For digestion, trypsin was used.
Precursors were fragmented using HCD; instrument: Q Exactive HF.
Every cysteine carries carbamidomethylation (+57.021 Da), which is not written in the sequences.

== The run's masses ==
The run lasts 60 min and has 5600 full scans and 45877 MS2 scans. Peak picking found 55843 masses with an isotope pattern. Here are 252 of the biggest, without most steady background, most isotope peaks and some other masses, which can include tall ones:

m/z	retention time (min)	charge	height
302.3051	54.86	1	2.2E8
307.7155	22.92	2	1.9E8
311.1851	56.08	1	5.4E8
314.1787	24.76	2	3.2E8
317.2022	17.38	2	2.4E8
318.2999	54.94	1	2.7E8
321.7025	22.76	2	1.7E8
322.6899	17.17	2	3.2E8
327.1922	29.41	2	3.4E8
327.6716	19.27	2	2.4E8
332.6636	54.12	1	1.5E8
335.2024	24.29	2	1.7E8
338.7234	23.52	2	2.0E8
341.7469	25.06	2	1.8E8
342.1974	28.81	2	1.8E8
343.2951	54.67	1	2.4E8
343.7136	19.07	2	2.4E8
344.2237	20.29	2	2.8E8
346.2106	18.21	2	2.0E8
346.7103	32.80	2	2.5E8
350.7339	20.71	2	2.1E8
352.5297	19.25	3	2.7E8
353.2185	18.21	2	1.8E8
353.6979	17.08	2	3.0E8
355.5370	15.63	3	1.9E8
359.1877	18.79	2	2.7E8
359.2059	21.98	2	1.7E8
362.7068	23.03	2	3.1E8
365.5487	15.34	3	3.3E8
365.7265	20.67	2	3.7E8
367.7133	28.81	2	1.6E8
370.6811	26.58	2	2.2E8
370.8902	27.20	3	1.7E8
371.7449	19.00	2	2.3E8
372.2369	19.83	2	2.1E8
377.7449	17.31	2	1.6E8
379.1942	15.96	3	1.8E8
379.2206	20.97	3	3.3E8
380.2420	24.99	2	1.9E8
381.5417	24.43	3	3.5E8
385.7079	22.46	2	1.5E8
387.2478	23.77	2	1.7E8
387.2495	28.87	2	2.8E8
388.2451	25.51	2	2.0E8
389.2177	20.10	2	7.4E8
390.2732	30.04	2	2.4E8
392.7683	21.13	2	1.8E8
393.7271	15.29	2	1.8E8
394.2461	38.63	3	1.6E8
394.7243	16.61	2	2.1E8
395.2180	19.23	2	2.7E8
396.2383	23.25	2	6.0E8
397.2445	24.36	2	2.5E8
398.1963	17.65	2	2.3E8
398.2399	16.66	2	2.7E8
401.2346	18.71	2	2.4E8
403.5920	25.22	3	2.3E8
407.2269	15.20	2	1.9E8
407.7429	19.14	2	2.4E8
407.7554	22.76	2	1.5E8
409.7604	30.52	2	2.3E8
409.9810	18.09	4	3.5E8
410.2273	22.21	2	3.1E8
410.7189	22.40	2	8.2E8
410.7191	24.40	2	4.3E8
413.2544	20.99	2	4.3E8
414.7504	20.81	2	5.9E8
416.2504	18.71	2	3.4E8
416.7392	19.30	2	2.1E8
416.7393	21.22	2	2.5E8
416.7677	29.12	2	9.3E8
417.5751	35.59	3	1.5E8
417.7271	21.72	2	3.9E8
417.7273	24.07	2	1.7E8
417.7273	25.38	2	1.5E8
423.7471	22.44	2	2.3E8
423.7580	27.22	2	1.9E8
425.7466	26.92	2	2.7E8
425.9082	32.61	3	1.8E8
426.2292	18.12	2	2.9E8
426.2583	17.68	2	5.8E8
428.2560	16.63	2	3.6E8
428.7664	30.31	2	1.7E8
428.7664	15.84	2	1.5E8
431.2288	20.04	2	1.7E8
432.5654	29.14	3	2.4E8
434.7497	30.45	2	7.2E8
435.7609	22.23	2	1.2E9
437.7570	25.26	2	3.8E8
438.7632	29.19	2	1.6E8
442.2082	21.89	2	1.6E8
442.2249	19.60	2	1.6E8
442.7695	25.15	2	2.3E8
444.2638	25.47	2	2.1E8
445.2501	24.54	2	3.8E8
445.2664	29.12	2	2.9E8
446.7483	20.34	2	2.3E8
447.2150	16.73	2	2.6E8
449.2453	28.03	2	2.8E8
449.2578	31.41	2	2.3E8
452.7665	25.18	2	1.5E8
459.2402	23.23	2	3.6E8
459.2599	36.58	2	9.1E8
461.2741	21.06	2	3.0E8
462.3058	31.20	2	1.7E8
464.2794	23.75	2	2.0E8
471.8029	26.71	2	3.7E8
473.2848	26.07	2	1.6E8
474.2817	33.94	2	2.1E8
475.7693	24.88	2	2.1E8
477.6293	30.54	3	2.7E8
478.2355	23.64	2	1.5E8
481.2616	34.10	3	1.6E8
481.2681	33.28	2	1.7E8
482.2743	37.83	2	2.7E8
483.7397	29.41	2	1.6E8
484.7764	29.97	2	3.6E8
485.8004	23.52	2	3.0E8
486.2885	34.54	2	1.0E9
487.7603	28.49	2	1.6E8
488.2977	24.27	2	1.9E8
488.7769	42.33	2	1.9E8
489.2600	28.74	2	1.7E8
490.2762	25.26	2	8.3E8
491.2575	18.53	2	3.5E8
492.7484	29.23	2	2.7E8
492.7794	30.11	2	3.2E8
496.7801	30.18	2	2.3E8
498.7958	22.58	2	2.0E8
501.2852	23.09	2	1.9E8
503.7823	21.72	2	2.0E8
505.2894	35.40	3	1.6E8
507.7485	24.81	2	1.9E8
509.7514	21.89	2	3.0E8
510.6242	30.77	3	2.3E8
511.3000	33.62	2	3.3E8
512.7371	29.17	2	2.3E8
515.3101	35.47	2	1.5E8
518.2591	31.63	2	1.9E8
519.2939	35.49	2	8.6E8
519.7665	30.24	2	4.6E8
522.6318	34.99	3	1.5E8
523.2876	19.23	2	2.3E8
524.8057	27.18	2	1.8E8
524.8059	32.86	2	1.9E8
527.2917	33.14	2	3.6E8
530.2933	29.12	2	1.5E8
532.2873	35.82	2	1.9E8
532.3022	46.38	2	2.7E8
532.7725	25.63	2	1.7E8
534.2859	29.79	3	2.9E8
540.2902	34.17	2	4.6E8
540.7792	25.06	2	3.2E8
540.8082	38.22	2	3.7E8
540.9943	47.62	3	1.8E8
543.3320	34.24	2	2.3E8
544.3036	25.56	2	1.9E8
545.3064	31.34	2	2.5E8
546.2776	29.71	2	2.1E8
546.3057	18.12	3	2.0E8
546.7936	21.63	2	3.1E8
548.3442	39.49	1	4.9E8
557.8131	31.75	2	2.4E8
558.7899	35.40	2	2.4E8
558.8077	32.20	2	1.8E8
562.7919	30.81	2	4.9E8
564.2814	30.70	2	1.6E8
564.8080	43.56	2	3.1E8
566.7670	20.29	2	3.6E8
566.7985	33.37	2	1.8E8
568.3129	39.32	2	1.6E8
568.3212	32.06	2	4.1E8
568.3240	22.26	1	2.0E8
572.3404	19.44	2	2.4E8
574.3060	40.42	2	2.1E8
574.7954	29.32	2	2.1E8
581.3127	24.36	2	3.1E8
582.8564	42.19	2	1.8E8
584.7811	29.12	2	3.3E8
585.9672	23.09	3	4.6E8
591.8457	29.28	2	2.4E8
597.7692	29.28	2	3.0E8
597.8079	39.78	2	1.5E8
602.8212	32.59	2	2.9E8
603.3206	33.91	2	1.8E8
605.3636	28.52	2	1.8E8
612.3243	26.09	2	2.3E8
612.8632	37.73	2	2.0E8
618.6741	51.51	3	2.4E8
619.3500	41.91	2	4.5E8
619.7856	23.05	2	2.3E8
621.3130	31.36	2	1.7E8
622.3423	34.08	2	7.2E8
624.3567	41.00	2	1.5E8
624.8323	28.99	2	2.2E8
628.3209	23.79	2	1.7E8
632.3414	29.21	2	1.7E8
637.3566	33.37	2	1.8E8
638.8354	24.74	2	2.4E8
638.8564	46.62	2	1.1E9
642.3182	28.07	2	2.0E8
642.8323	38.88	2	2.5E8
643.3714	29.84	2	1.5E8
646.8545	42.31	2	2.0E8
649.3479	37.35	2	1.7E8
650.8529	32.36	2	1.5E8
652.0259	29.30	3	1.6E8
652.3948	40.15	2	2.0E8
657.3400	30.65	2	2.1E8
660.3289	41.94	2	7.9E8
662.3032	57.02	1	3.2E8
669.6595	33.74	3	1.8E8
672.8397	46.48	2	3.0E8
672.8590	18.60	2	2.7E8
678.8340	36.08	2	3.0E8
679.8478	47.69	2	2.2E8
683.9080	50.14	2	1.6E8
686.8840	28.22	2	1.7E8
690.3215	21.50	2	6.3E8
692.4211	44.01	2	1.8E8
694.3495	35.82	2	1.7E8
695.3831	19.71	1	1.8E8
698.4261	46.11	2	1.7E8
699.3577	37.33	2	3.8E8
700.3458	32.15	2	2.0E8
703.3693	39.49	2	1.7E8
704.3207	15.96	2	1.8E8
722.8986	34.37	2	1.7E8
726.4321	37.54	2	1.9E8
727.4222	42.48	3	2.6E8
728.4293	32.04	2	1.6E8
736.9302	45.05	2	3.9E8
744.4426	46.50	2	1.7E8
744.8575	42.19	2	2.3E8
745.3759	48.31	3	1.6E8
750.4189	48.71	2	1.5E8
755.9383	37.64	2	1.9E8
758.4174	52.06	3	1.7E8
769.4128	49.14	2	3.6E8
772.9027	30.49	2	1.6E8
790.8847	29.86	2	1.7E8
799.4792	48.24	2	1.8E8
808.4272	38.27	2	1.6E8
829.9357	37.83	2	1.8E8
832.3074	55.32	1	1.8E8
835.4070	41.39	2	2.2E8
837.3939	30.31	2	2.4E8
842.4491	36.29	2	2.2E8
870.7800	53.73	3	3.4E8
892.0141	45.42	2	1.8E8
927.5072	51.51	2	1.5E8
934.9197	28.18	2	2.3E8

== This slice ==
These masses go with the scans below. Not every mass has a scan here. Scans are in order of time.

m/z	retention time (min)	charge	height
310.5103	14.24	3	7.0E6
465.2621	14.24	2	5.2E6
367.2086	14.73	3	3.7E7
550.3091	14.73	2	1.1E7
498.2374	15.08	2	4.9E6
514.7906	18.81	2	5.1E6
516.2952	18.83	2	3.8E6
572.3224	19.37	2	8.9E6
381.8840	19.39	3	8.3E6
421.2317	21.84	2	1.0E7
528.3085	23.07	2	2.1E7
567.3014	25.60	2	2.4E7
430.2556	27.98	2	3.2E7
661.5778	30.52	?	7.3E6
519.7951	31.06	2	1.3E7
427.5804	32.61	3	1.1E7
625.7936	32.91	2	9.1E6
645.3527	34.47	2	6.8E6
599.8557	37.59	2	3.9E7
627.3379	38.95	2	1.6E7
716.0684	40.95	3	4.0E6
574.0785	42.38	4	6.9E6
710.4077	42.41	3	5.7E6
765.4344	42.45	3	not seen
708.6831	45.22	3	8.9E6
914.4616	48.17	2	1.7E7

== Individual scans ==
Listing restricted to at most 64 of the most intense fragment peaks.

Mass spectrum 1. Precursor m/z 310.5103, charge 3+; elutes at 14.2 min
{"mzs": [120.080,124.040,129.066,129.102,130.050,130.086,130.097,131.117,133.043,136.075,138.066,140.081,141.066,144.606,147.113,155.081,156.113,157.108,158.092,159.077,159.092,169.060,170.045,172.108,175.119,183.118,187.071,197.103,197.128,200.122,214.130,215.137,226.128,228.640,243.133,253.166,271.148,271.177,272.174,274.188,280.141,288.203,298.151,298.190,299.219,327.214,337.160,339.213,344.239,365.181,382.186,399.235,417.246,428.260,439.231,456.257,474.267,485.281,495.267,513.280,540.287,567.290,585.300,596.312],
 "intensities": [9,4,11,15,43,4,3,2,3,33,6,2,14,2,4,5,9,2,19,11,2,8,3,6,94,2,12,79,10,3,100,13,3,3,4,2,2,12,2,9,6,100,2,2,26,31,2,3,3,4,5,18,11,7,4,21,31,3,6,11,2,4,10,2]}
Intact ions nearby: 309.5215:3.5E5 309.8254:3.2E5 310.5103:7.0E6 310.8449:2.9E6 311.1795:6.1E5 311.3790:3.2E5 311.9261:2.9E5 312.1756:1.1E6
Peak identities: [(175.12, "y1"), (288.20, "y2"), (144.61, "y2^2"), (417.25, "y3"), (474.27, "y4"), (214.13, "b2"), (327.21, "b3"), (456.26, "b4"), (513.28, "b5"), (157.11, "y1-18"), (158.09, "y1-17"), (271.18, "y2-17"), (399.24, "y3-18"), (200.12, "y3-18^2"), (585.30, "y5-18"), (197.10, "b2-17"), (439.23, "b4-17"), (495.27, "b5-18"), (299.22, "a3"), (428.26, "a4"), (485.28, "a5"), (159.08, "internal EG-28"), (169.06, "internal EG-18"), (187.07, "internal EG"), (215.14, "internal LE-28"), (243.13, "internal LE")]
Assignment: GRLEGELR, probability 90%

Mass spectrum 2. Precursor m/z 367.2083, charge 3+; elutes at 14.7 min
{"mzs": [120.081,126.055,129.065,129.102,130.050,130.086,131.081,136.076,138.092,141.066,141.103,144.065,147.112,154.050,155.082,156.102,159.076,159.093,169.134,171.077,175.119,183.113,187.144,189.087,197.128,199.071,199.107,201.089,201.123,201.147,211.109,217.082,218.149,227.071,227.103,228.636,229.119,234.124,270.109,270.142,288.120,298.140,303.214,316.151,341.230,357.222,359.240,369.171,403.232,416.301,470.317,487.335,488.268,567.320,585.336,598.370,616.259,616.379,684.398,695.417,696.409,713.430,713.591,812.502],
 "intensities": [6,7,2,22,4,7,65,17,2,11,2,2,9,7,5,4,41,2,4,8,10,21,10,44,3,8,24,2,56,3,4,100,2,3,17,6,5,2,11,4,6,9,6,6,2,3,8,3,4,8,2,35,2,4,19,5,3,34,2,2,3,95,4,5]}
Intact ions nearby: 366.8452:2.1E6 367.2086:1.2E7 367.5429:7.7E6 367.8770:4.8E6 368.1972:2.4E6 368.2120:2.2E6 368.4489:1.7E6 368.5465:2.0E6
Peak identities: [(147.11, "y1"), (303.21, "y2"), (416.30, "y3"), (487.34, "y4"), (616.38, "y5"), (713.43, "y6"), (357.22, "y6^2"), (812.50, "y7"), (159.08, "b2"), (288.12, "b3"), (129.10, "y1-18"), (130.09, "y1-17"), (598.37, "y5-18"), (695.42, "y6-18"), (696.41, "y6-17"), (141.07, "b2-18"), (270.11, "b3-18"), (369.17, "b4-18"), (131.08, "a2"), (169.13, "internal VP-28"), (189.09, "internal SE-28"), (197.13, "internal VP"), (199.07, "internal SE-18"), (199.11, "internal PE-28"), (201.09, "internal EA"), (201.12, "internal EV-28"), (211.11, "internal EV-18"), (217.08, "internal SE"), (227.10, "internal PE"), (229.12, "internal EV"), (298.14, "internal PEA"), (316.15, "internal SEV"), (341.23, "internal AIR")]
Assignment: ASEVPEAIRK, probability 99%

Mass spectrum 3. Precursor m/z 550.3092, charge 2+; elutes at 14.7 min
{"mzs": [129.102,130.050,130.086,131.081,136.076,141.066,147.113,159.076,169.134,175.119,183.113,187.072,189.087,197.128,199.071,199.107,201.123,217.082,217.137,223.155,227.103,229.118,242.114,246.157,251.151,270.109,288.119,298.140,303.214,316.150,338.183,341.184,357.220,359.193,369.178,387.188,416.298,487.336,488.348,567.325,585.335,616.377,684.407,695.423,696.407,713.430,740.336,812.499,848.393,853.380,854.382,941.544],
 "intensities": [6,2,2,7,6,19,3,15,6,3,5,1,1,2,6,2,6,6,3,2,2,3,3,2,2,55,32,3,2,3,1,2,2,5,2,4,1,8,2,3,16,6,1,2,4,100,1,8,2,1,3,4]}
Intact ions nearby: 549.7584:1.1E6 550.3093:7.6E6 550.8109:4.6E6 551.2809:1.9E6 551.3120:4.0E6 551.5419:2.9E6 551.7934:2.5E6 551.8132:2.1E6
Same neutral mass as scan 2, at another charge and at about the same time. The peaks in common include that scan's y1, y2, y3, y4, y5, y6, y6^2 and y7.
Peak identities: [(147.11, "y1"), (303.21, "y2"), (416.30, "y3"), (487.34, "y4"), (616.38, "y5"), (713.43, "y6"), (357.22, "y6^2"), (812.50, "y7"), (941.54, "y8"), (159.08, "b2"), (288.12, "b3"), (387.19, "b4"), (129.10, "y1-18"), (130.09, "y1-17"), (695.42, "y6-18"), (696.41, "y6-17"), (141.07, "b2-18"), (270.11, "b3-18"), (369.18, "b4-18"), (131.08, "a2"), (359.19, "a4"), (169.13, "internal VP-28"), (189.09, "internal SE-28"), (197.13, "internal VP"), (199.07, "internal SE-18"), (199.11, "internal PE-28"), (201.12, "internal EV-28"), (217.08, "internal SE"), (227.10, "internal PE"), (229.12, "internal EV"), (298.14, "internal PEA"), (316.15, "internal SEV"), (567.33, "internal PEAIR")]
Assignment: ASEVPEAIRK, probability 99%

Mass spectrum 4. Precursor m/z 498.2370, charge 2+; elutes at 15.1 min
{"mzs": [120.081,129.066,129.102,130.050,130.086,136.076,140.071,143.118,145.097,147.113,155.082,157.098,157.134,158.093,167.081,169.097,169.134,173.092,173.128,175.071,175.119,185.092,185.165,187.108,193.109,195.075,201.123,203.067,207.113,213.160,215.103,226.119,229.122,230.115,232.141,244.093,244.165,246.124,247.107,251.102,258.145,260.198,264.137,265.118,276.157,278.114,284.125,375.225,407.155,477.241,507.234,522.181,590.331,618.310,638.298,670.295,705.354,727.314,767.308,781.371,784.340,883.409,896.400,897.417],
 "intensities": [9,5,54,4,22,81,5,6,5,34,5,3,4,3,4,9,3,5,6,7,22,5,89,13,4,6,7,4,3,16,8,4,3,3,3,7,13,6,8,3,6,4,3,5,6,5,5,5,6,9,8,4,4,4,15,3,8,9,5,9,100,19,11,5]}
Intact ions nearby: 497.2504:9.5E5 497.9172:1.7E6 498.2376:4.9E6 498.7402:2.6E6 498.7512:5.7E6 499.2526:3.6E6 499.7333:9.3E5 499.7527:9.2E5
Peak identities: [(147.11, "y1"), (276.16, "y2"), (375.23, "y3"), (618.31, "y5"), (781.37, "y6"), (896.40, "y7"), (215.10, "b2"), (129.10, "y1-18"), (130.09, "y1-17"), (258.15, "y2-18"), (187.11, "a2"), (407.16, "internal YNE"), (522.18, "internal DYNE"), (136.08, "imm(Y)")]
Assignment: VDYNEVEK, probability 99%

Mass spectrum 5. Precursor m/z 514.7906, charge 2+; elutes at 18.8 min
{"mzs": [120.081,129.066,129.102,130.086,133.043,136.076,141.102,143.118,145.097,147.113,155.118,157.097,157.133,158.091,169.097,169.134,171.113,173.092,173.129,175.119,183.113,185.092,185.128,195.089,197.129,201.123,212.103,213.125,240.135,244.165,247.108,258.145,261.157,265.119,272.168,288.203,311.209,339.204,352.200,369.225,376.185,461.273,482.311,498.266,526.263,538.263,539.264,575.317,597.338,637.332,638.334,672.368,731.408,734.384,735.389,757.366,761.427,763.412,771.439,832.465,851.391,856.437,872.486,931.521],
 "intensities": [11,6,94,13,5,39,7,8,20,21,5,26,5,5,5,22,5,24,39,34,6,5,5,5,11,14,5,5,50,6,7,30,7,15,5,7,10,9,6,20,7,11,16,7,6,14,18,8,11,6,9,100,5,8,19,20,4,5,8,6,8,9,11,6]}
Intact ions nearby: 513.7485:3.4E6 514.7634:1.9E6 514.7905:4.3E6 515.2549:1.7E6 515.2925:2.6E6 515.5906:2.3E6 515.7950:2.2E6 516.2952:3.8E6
Peak identities: [(147.11, "y1"), (461.27, "y5"), (575.32, "y6"), (672.37, "y7"), (771.44, "y8"), (872.49, "y9"), (157.10, "b2"), (258.15, "b3"), (130.09, "y1-17"), (240.14, "b3-18"), (339.20, "b4-18"), (637.33, "b7-18"), (129.10, "a2"), (143.12, "internal GL-28"), (169.13, "internal VP-28"), (171.11, "internal GL"), (173.13, "internal VT-28"), (183.11, "internal VT-18"), (197.13, "internal VP"), (201.12, "internal VT"), (212.10, "internal PN"), (526.26, "internal PNSGGL")]
Assignment: GVTVPNSGGLK, probability 99%

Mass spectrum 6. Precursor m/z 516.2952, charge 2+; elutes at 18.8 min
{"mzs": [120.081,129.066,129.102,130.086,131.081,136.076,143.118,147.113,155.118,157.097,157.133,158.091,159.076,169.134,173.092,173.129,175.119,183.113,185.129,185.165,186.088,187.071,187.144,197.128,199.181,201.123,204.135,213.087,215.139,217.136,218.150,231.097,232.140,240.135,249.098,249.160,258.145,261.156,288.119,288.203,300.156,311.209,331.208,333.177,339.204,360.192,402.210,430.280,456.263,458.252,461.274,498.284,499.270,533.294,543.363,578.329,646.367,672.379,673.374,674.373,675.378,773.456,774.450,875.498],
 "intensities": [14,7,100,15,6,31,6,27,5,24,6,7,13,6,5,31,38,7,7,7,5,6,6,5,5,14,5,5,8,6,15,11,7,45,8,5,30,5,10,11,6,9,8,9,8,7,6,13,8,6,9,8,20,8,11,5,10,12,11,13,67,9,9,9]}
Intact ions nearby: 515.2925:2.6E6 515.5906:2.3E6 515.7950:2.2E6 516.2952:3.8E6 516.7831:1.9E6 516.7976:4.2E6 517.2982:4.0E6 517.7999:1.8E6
Peak identities: [(147.11, "y1"), (461.27, "y5"), (672.38, "y7"), (157.10, "b2"), (258.15, "b3"), (130.09, "y1-17"), (240.14, "b3-18"), (339.20, "b4-18"), (129.10, "a2")]
Assignment: GVTVPNSGGLK at M+3, probability 99%

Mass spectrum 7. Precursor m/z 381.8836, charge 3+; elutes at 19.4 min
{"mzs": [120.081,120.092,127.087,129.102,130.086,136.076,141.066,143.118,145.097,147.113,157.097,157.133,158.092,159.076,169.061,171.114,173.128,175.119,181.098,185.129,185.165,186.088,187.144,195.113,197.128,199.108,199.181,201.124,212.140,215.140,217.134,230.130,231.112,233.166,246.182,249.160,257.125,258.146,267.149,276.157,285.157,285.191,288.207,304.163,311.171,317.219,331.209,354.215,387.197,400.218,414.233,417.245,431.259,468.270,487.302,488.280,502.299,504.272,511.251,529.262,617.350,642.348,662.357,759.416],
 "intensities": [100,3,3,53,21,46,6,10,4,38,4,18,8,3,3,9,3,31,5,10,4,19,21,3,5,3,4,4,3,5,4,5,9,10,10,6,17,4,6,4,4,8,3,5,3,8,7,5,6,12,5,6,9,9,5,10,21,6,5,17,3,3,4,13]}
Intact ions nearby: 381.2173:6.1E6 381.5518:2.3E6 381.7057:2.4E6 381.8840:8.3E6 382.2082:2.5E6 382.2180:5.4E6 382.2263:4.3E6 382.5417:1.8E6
Peak identities: [(147.11, "y1"), (246.18, "y2"), (317.22, "y3"), (431.26, "y4"), (502.30, "y5"), (285.19, "b3"), (400.22, "b4"), (529.26, "b5"), (642.35, "b6"), (129.10, "y1-18"), (130.09, "y1-17"), (414.23, "y4-17"), (511.25, "b5-18"), (257.13, "internal ANA"), (285.16, "internal NAV")]
Assignment: KGVDELANAVK, probability 99%

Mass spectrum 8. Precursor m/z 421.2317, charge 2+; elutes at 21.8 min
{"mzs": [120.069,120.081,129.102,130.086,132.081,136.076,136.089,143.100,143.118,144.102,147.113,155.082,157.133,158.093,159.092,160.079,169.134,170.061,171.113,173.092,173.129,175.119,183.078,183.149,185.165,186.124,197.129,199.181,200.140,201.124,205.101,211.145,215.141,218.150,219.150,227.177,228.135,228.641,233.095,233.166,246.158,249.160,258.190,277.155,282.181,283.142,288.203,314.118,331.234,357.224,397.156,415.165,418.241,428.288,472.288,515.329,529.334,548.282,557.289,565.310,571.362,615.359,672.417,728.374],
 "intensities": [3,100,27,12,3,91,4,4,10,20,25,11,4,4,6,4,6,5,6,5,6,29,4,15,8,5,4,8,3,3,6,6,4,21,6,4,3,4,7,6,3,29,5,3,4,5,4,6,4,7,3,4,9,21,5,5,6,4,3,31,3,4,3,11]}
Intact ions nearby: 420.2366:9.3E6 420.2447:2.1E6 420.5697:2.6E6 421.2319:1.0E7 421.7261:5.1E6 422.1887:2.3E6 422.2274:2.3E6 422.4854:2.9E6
Peak identities: [(175.12, "y1"), (246.16, "y2"), (418.24, "y4"), (565.31, "y5"), (728.37, "y6"), (277.16, "b2"), (158.09, "y1-17"), (548.28, "y5-17"), (249.16, "a2"), (155.08, "internal AT-18"), (173.09, "internal AT"), (120.08, "imm(F)"), (136.08, "imm(Y)")]
Assignment: IYFATAR, probability 75%

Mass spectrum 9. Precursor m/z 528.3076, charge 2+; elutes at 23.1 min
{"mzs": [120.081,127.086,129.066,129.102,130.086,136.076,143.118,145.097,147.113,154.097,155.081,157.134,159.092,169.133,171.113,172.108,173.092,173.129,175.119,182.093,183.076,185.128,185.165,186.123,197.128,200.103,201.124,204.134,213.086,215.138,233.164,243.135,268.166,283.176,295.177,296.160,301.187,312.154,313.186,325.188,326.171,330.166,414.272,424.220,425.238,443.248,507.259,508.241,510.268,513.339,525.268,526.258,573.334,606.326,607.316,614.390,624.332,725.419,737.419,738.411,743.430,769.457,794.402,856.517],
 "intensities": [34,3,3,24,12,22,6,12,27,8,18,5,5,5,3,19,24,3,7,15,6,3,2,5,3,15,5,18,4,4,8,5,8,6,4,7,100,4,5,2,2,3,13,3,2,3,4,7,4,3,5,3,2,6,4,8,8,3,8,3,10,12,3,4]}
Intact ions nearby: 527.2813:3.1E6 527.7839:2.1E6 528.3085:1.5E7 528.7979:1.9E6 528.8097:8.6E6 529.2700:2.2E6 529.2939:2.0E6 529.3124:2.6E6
Peak identities: [(147.11, "y1"), (204.13, "y2"), (301.19, "y3"), (414.27, "y4"), (513.34, "y5"), (614.39, "y6"), (743.43, "y7"), (856.52, "y8"), (200.10, "b2"), (313.19, "b3"), (129.10, "y1-18"), (130.09, "y1-17"), (186.12, "y2-18"), (283.18, "y3-18"), (725.42, "y7-18"), (182.09, "b2-18"), (183.08, "b2-17"), (295.18, "b3-18"), (296.16, "b3-17"), (424.22, "b4-18"), (525.27, "b5-18"), (624.33, "b6-18"), (737.42, "b7-18"), (172.11, "a2"), (127.09, "internal PG-28"), (155.08, "internal PG"), (157.13, "internal AI-28"), (173.13, "internal TV-28"), (185.13, "internal AI"), (201.12, "internal TV"), (215.14, "internal IE-28"), (243.14, "internal IE"), (268.17, "internal LPG"), (312.15, "internal ETV-18"), (330.17, "internal ETV"), (443.25, "internal IETV")]
Assignment: QAIETVLPGK, probability 99%

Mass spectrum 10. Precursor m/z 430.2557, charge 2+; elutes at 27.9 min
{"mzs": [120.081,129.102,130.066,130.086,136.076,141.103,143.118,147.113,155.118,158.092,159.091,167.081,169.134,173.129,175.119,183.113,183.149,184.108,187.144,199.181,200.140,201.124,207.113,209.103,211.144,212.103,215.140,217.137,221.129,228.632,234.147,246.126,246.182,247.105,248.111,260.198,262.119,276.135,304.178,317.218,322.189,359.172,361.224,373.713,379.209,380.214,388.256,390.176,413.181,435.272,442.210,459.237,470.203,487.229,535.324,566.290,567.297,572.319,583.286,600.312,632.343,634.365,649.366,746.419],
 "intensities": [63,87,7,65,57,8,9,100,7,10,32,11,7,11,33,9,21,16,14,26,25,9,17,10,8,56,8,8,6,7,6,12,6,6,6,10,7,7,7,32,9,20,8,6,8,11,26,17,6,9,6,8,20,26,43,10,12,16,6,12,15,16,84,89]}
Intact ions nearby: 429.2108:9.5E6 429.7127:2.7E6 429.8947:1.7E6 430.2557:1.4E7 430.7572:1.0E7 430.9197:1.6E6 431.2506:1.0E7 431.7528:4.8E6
Peak identities: [(147.11, "y1"), (260.20, "y2"), (317.22, "y3"), (388.26, "y4"), (535.32, "y5"), (649.37, "y6"), (746.42, "y7"), (373.71, "y7^2"), (211.14, "b2"), (600.31, "b6"), (129.10, "y1-18"), (130.09, "y1-17"), (632.34, "y6-17"), (583.29, "b6-17"), (183.15, "a2"), (572.32, "a6"), (184.11, "internal PN-28"), (212.10, "internal PN"), (262.12, "internal NF"), (276.14, "internal FAG"), (359.17, "internal PNF"), (390.18, "internal NFAG"), (487.23, "internal PNFAG"), (120.08, "imm(F)")]
Assignment: IPNFAGIK, probability 99%

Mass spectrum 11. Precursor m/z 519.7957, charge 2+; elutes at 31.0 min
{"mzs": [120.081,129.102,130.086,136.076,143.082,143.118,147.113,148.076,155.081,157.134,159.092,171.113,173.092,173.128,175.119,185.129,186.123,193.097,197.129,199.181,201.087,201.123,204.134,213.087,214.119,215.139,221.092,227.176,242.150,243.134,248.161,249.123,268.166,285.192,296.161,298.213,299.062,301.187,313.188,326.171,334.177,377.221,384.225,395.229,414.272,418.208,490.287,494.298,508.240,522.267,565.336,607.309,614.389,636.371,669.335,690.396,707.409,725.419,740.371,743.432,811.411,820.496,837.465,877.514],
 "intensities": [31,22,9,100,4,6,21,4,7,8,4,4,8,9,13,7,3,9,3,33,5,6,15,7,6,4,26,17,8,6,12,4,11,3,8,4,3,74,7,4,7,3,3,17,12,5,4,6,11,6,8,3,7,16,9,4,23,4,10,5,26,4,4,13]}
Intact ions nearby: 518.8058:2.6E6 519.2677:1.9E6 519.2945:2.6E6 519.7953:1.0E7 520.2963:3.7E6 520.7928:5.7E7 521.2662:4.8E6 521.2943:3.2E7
Relative to scan 9, the neutral mass is about 17.02 Da lighter. Recurring here: scan 9's y1, y2, y3, y4, y6 and y7. Shifted by that mass: scan 9's b3 to 296.16.
Peak identities: [(147.11, "y1"), (204.13, "y2"), (301.19, "y3"), (414.27, "y4"), (614.39, "y6"), (743.43, "y7"), (296.16, "b3"), (129.10, "y1-18"), (130.09, "y1-17"), (186.12, "y2-18"), (725.42, "y7-18"), (508.24, "b5-18"), (607.31, "b6-18"), (155.08, "a2"), (268.17, "a3")]
Assignment: (pyro)-QAIETVLPGK, probability 99%

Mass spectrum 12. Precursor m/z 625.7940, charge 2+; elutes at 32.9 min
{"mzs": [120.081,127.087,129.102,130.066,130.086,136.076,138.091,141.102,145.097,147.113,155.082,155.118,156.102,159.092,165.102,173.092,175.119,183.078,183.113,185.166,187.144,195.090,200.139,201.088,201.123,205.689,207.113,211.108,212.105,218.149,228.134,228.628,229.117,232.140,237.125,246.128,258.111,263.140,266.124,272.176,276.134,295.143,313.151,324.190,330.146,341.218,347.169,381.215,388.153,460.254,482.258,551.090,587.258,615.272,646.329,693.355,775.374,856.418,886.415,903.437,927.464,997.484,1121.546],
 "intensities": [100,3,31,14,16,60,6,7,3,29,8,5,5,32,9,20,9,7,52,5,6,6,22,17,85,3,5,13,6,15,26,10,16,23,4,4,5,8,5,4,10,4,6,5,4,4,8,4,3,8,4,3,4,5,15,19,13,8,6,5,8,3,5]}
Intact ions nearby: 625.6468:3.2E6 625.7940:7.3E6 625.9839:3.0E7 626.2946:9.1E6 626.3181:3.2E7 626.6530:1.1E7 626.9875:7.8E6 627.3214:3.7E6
Peak identities: [(175.12, "y1"), (232.14, "y2"), (347.17, "y3"), (460.25, "y4"), (646.33, "y5"), (775.37, "y6"), (903.44, "y7"), (1121.55, "y9"), (201.09, "b2"), (183.08, "b2-18"), (330.15, "b3-18"), (886.42, "b7-18"), (173.09, "a2"), (120.08, "imm(F)"), (159.09, "imm(W)")]
Assignment: EAFQEWIDGR, probability 99%

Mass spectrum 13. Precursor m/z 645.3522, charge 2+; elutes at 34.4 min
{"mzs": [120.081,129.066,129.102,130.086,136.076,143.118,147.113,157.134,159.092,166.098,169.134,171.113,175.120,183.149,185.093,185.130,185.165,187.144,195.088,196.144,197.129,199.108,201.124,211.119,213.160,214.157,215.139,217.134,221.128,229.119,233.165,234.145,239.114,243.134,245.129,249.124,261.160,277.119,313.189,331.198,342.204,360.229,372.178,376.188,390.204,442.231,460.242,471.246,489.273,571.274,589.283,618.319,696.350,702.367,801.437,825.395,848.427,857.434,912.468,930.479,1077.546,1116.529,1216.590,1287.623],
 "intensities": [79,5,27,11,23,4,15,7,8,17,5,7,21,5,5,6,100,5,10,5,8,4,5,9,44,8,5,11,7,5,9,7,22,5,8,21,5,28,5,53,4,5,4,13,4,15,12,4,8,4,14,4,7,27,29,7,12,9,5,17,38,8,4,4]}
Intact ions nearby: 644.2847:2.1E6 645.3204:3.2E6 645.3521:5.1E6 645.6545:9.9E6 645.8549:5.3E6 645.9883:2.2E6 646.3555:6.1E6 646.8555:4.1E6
Peak identities: [(147.11, "y1"), (234.15, "y2"), (331.20, "y3"), (460.24, "y4"), (589.28, "y5"), (702.37, "y6"), (801.44, "y7"), (930.48, "y8"), (1077.55, "y9"), (213.16, "b2"), (360.23, "b3"), (489.27, "b4"), (129.10, "y1-18"), (130.09, "y1-17"), (313.19, "y3-18"), (442.23, "y4-18"), (571.27, "y5-18"), (912.47, "y8-18"), (185.17, "a2"), (185.09, "internal PS"), (201.12, "internal EV-28"), (215.14, "internal LE-28"), (229.12, "internal EV"), (233.17, "internal IF-28"), (243.13, "internal LE"), (249.12, "internal FE-28"), (261.16, "internal IF"), (277.12, "internal FE"), (342.20, "internal EVL"), (372.18, "internal LEE"), (376.19, "internal FEV"), (390.20, "internal IFE"), (471.25, "internal EVLE"), (120.08, "imm(F)")]
Assignment: VIFEVLEEPSK, probability 99%

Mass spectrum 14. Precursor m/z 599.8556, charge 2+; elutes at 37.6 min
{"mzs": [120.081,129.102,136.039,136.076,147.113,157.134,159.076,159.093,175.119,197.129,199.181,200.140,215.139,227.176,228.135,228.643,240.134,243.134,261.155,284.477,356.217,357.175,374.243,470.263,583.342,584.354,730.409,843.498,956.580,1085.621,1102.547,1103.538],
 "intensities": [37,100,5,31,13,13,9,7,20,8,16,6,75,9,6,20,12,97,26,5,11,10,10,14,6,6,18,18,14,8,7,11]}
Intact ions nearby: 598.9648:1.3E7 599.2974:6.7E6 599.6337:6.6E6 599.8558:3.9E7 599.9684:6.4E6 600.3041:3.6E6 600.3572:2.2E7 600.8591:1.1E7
Peak identities: [(147.11, "y1"), (261.16, "y2"), (374.24, "y3"), (730.41, "y6"), (843.50, "y7"), (956.58, "y8"), (1085.62, "y9"), (243.13, "b2"), (356.22, "b3"), (129.10, "y1-18"), (215.14, "a2"), (199.18, "internal II-28"), (200.14, "internal NL-28"), (227.18, "internal II"), (228.14, "internal NL"), (357.18, "internal IEN"), (470.26, "internal IIEN")]
Assignment: IEIIENLLNK, probability 99%

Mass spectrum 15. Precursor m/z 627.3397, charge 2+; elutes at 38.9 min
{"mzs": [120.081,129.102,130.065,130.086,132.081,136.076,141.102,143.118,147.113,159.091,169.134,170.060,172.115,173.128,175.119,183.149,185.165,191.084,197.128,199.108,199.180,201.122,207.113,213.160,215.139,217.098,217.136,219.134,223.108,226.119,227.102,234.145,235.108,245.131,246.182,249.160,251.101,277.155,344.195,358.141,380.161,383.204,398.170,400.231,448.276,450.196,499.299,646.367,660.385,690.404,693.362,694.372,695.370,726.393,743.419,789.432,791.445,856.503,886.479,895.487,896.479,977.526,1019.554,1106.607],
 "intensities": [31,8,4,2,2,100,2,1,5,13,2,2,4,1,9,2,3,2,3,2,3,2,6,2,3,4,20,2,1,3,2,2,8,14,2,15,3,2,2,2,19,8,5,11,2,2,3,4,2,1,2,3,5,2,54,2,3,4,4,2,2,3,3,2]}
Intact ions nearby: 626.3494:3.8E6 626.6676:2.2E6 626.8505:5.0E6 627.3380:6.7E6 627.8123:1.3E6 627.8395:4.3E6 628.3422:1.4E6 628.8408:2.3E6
Peak identities: [(175.12, "y1"), (400.23, "y3"), (499.30, "y4"), (646.37, "y5"), (743.42, "y6"), (856.50, "y7"), (1106.61, "y9"), (235.11, "b2"), (398.17, "b3"), (383.20, "y3-17"), (726.39, "y6-17"), (217.10, "b2-18"), (380.16, "b3-18"), (207.11, "a2"), (169.13, "internal VP-28"), (197.13, "internal VP"), (223.11, "internal SY-28"), (226.12, "internal PQ"), (245.13, "internal PF"), (249.16, "internal YL-28"), (251.10, "internal SY"), (277.16, "internal YL"), (344.20, "internal PFV"), (120.08, "imm(F)"), (136.08, "imm(Y)")]
Assignment: FSYLPFVPQR, probability 99%

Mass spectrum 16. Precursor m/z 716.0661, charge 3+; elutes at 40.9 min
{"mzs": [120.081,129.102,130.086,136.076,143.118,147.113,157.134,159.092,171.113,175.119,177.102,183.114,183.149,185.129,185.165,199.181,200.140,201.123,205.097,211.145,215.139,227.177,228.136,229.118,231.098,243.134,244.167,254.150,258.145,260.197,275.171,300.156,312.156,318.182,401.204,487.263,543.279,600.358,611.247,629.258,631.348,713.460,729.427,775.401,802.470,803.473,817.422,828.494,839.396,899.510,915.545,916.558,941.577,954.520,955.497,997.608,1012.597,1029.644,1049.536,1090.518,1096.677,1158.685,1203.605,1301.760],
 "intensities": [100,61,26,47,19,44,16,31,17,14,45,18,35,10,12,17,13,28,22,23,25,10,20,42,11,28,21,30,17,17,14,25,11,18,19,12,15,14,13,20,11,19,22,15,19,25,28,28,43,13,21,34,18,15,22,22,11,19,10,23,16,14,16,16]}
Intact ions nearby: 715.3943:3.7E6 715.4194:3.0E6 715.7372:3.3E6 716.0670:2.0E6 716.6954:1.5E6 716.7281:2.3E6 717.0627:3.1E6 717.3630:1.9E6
Peak identities: [(147.11, "y1"), (244.17, "y2"), (713.46, "y6"), (997.61, "y9"), (1096.68, "y10"), (629.26, "b6"), (839.40, "b8"), (1049.54, "b10"), (129.10, "y1-18"), (130.09, "y1-17"), (611.25, "b6-18"), (775.40, "b8-64")]
Assignment: M(ox)PEGPTPLPIVGNILEVKPK at M+1, probability 40%

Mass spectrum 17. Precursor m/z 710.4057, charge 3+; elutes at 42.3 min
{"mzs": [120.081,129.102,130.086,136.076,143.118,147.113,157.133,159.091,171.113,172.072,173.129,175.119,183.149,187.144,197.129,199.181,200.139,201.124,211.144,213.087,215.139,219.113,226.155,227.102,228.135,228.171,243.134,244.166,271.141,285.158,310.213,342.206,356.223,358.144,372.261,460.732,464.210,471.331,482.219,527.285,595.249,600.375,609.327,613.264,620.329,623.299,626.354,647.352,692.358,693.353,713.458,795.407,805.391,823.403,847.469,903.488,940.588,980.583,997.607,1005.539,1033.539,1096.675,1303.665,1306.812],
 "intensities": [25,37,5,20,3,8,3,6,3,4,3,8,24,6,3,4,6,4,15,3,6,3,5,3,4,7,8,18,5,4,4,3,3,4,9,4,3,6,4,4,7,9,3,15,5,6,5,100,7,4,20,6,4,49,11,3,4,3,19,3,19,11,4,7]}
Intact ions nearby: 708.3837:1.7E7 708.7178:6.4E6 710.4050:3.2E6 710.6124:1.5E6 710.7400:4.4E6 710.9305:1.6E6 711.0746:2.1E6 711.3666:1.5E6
Peak identities: [(147.11, "y1"), (244.17, "y2"), (372.26, "y3"), (471.33, "y4"), (600.38, "y5"), (713.46, "y6"), (940.59, "y8"), (997.61, "y9"), (1096.68, "y10"), (1306.81, "y12"), (358.14, "b3"), (613.26, "b6"), (823.40, "b8"), (1033.54, "b10"), (1303.67, "b13"), (129.10, "y1-18"), (130.09, "y1-17"), (226.16, "y2-18"), (980.58, "y9-17"), (595.25, "b6-18"), (805.39, "b8-18"), (795.41, "a8"), (271.14, "internal VGN"), (285.16, "internal GNI"), (310.21, "internal PIV")]
Assignment: MPEGPTPLPIVGNILEVKPK, probability 98%

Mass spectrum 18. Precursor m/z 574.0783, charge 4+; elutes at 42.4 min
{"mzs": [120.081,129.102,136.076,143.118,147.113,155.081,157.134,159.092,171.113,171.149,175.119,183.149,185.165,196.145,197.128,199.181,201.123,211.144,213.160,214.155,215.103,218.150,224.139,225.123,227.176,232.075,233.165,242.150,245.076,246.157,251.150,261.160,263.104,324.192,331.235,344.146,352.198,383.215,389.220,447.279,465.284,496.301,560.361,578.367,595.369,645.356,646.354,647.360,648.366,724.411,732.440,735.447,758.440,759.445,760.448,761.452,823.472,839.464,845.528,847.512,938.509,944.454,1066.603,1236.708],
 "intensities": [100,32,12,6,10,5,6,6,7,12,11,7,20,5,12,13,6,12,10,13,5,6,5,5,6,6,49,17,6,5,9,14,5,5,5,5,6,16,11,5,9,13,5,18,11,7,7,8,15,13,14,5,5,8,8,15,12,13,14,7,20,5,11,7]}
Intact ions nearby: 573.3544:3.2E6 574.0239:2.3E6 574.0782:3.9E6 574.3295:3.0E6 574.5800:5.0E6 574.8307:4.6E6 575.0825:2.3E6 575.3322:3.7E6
Peak identities: [(175.12, "y1"), (246.16, "y2"), (383.22, "y3"), (496.30, "y4"), (595.37, "y5"), (724.41, "y6"), (823.47, "y7"), (938.51, "y8"), (1066.60, "y9"), (1236.71, "y11"), (261.16, "b2"), (389.22, "b3"), (233.17, "a2"), (344.15, "internal VDE"), (120.08, "imm(F)")]
Assignment: FLQLVVDELGLKDVEVIHAR, probability 99%
Looks chimeric with: LHTIIPGLIIANELAK, charge 3, m/z 572.68; its peaks: y1 147.11, y2 218.15, b2 251.15, y3 331.24, b3 352.20, b4 465.28, b5 578.37, y6 645.36, b7 732.44, y7 758.44, b8 845.53

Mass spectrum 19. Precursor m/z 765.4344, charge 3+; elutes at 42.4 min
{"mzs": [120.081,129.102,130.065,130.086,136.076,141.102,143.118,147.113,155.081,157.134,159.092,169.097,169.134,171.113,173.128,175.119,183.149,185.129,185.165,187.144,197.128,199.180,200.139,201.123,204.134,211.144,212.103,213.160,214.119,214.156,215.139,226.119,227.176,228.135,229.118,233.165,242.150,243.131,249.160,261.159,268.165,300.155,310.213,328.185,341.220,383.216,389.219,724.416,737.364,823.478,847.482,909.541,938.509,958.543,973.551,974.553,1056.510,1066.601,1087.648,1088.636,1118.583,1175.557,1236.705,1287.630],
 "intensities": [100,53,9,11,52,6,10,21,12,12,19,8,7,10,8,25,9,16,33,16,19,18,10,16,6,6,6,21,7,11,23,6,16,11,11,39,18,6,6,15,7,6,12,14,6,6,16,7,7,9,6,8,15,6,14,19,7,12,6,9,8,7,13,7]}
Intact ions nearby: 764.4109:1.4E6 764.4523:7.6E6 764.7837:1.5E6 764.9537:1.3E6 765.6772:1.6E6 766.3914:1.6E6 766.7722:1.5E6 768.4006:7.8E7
Peak identities: [(175.12, "y1"), (383.22, "y3"), (724.42, "y6"), (823.48, "y7"), (938.51, "y8"), (1066.60, "y9"), (1236.71, "y11"), (261.16, "b2"), (389.22, "b3"), (233.17, "a2"), (300.16, "internal ELG"), (328.19, "internal VEV"), (341.22, "internal QLV"), (120.08, "imm(F)")]
Assignment: FLQLVVDELGLKDVEVIHAR at M+1, probability 90%

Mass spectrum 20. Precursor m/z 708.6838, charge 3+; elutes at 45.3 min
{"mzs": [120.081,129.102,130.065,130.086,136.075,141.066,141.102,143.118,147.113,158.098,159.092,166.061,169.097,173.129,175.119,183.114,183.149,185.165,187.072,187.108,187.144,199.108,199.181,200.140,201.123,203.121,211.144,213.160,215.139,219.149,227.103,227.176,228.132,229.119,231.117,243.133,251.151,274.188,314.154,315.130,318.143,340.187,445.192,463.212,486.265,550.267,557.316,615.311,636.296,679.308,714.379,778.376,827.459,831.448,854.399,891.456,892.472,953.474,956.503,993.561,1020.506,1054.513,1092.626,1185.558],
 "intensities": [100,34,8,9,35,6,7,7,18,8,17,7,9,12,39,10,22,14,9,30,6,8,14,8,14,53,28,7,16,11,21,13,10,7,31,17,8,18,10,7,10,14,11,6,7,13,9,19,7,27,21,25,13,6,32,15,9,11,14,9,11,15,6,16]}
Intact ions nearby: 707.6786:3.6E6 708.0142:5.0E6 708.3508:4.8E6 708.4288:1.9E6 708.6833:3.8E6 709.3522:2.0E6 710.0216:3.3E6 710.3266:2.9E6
Peak identities: none
Assignment: no reliable match

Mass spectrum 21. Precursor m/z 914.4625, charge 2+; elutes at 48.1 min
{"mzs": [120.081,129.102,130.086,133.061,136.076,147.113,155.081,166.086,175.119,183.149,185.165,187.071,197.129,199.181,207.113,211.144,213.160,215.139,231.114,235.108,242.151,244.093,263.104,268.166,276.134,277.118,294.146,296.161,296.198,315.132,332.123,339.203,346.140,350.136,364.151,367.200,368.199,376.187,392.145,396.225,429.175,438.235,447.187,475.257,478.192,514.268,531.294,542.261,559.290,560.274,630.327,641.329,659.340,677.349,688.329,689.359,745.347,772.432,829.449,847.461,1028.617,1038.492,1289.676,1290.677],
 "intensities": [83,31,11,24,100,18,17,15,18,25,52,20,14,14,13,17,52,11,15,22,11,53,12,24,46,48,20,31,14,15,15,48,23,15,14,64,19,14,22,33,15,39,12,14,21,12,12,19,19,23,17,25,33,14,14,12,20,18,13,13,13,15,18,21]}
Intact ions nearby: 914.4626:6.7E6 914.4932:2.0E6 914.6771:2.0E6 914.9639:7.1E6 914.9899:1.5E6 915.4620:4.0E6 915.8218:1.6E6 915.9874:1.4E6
Peak identities: [(166.09, "y1"), (294.15, "y2"), (1038.49, "y9"), (213.16, "b2"), (475.26, "b4"), (677.35, "b6"), (847.46, "b8"), (276.13, "y2-18"), (277.12, "y2-17"), (392.15, "y3-17"), (659.34, "b6-18"), (772.43, "b7-18"), (829.45, "b8-18"), (185.17, "a2"), (268.17, "internal IGP"), (315.13, "internal ADQ"), (339.20, "internal PLQ"), (346.14, "internal FDT-18"), (350.14, "internal YAD"), (364.15, "internal FDT"), (376.19, "internal LFD"), (396.23, "internal GPLQ"), (478.19, "internal QYAD"), (688.33, "internal PLQYAD"), (120.08, "imm(F)"), (136.08, "imm(Y)")]
Assignment: VLFDTTIGPLQYADQF, probability 90%

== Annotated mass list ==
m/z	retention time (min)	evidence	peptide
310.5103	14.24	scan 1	GRLEGELR
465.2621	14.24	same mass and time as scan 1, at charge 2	GRLEGELR
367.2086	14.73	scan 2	ASEVPEAIRK
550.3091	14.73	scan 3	ASEVPEAIRK
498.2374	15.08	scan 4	VDYNEVEK
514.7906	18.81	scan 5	GVTVPNSGGLK
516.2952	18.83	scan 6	GVTVPNSGGLK at M+3
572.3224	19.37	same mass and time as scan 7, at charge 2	KGVDELANAVK
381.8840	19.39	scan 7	KGVDELANAVK
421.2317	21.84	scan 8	IYFATAR (uncertain)
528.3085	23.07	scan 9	QAIETVLPGK
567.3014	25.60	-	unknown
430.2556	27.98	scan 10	IPNFAGIK
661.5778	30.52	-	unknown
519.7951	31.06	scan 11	(pyro)-QAIETVLPGK
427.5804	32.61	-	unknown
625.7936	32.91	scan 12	EAFQEWIDGR
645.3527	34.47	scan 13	VIFEVLEEPSK
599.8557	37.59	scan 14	IEIIENLLNK
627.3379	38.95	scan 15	FSYLPFVPQR
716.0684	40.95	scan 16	M(ox)PEGPTPLPIVGNILEVKPK at M+1 (only a guess)
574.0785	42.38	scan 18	FLQLVVDELGLKDVEVIHAR
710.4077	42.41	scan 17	MPEGPTPLPIVGNILEVKPK
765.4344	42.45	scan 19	FLQLVVDELGLKDVEVIHAR at M+1
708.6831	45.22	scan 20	unknown
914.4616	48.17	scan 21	VLFDTTIGPLQYADQF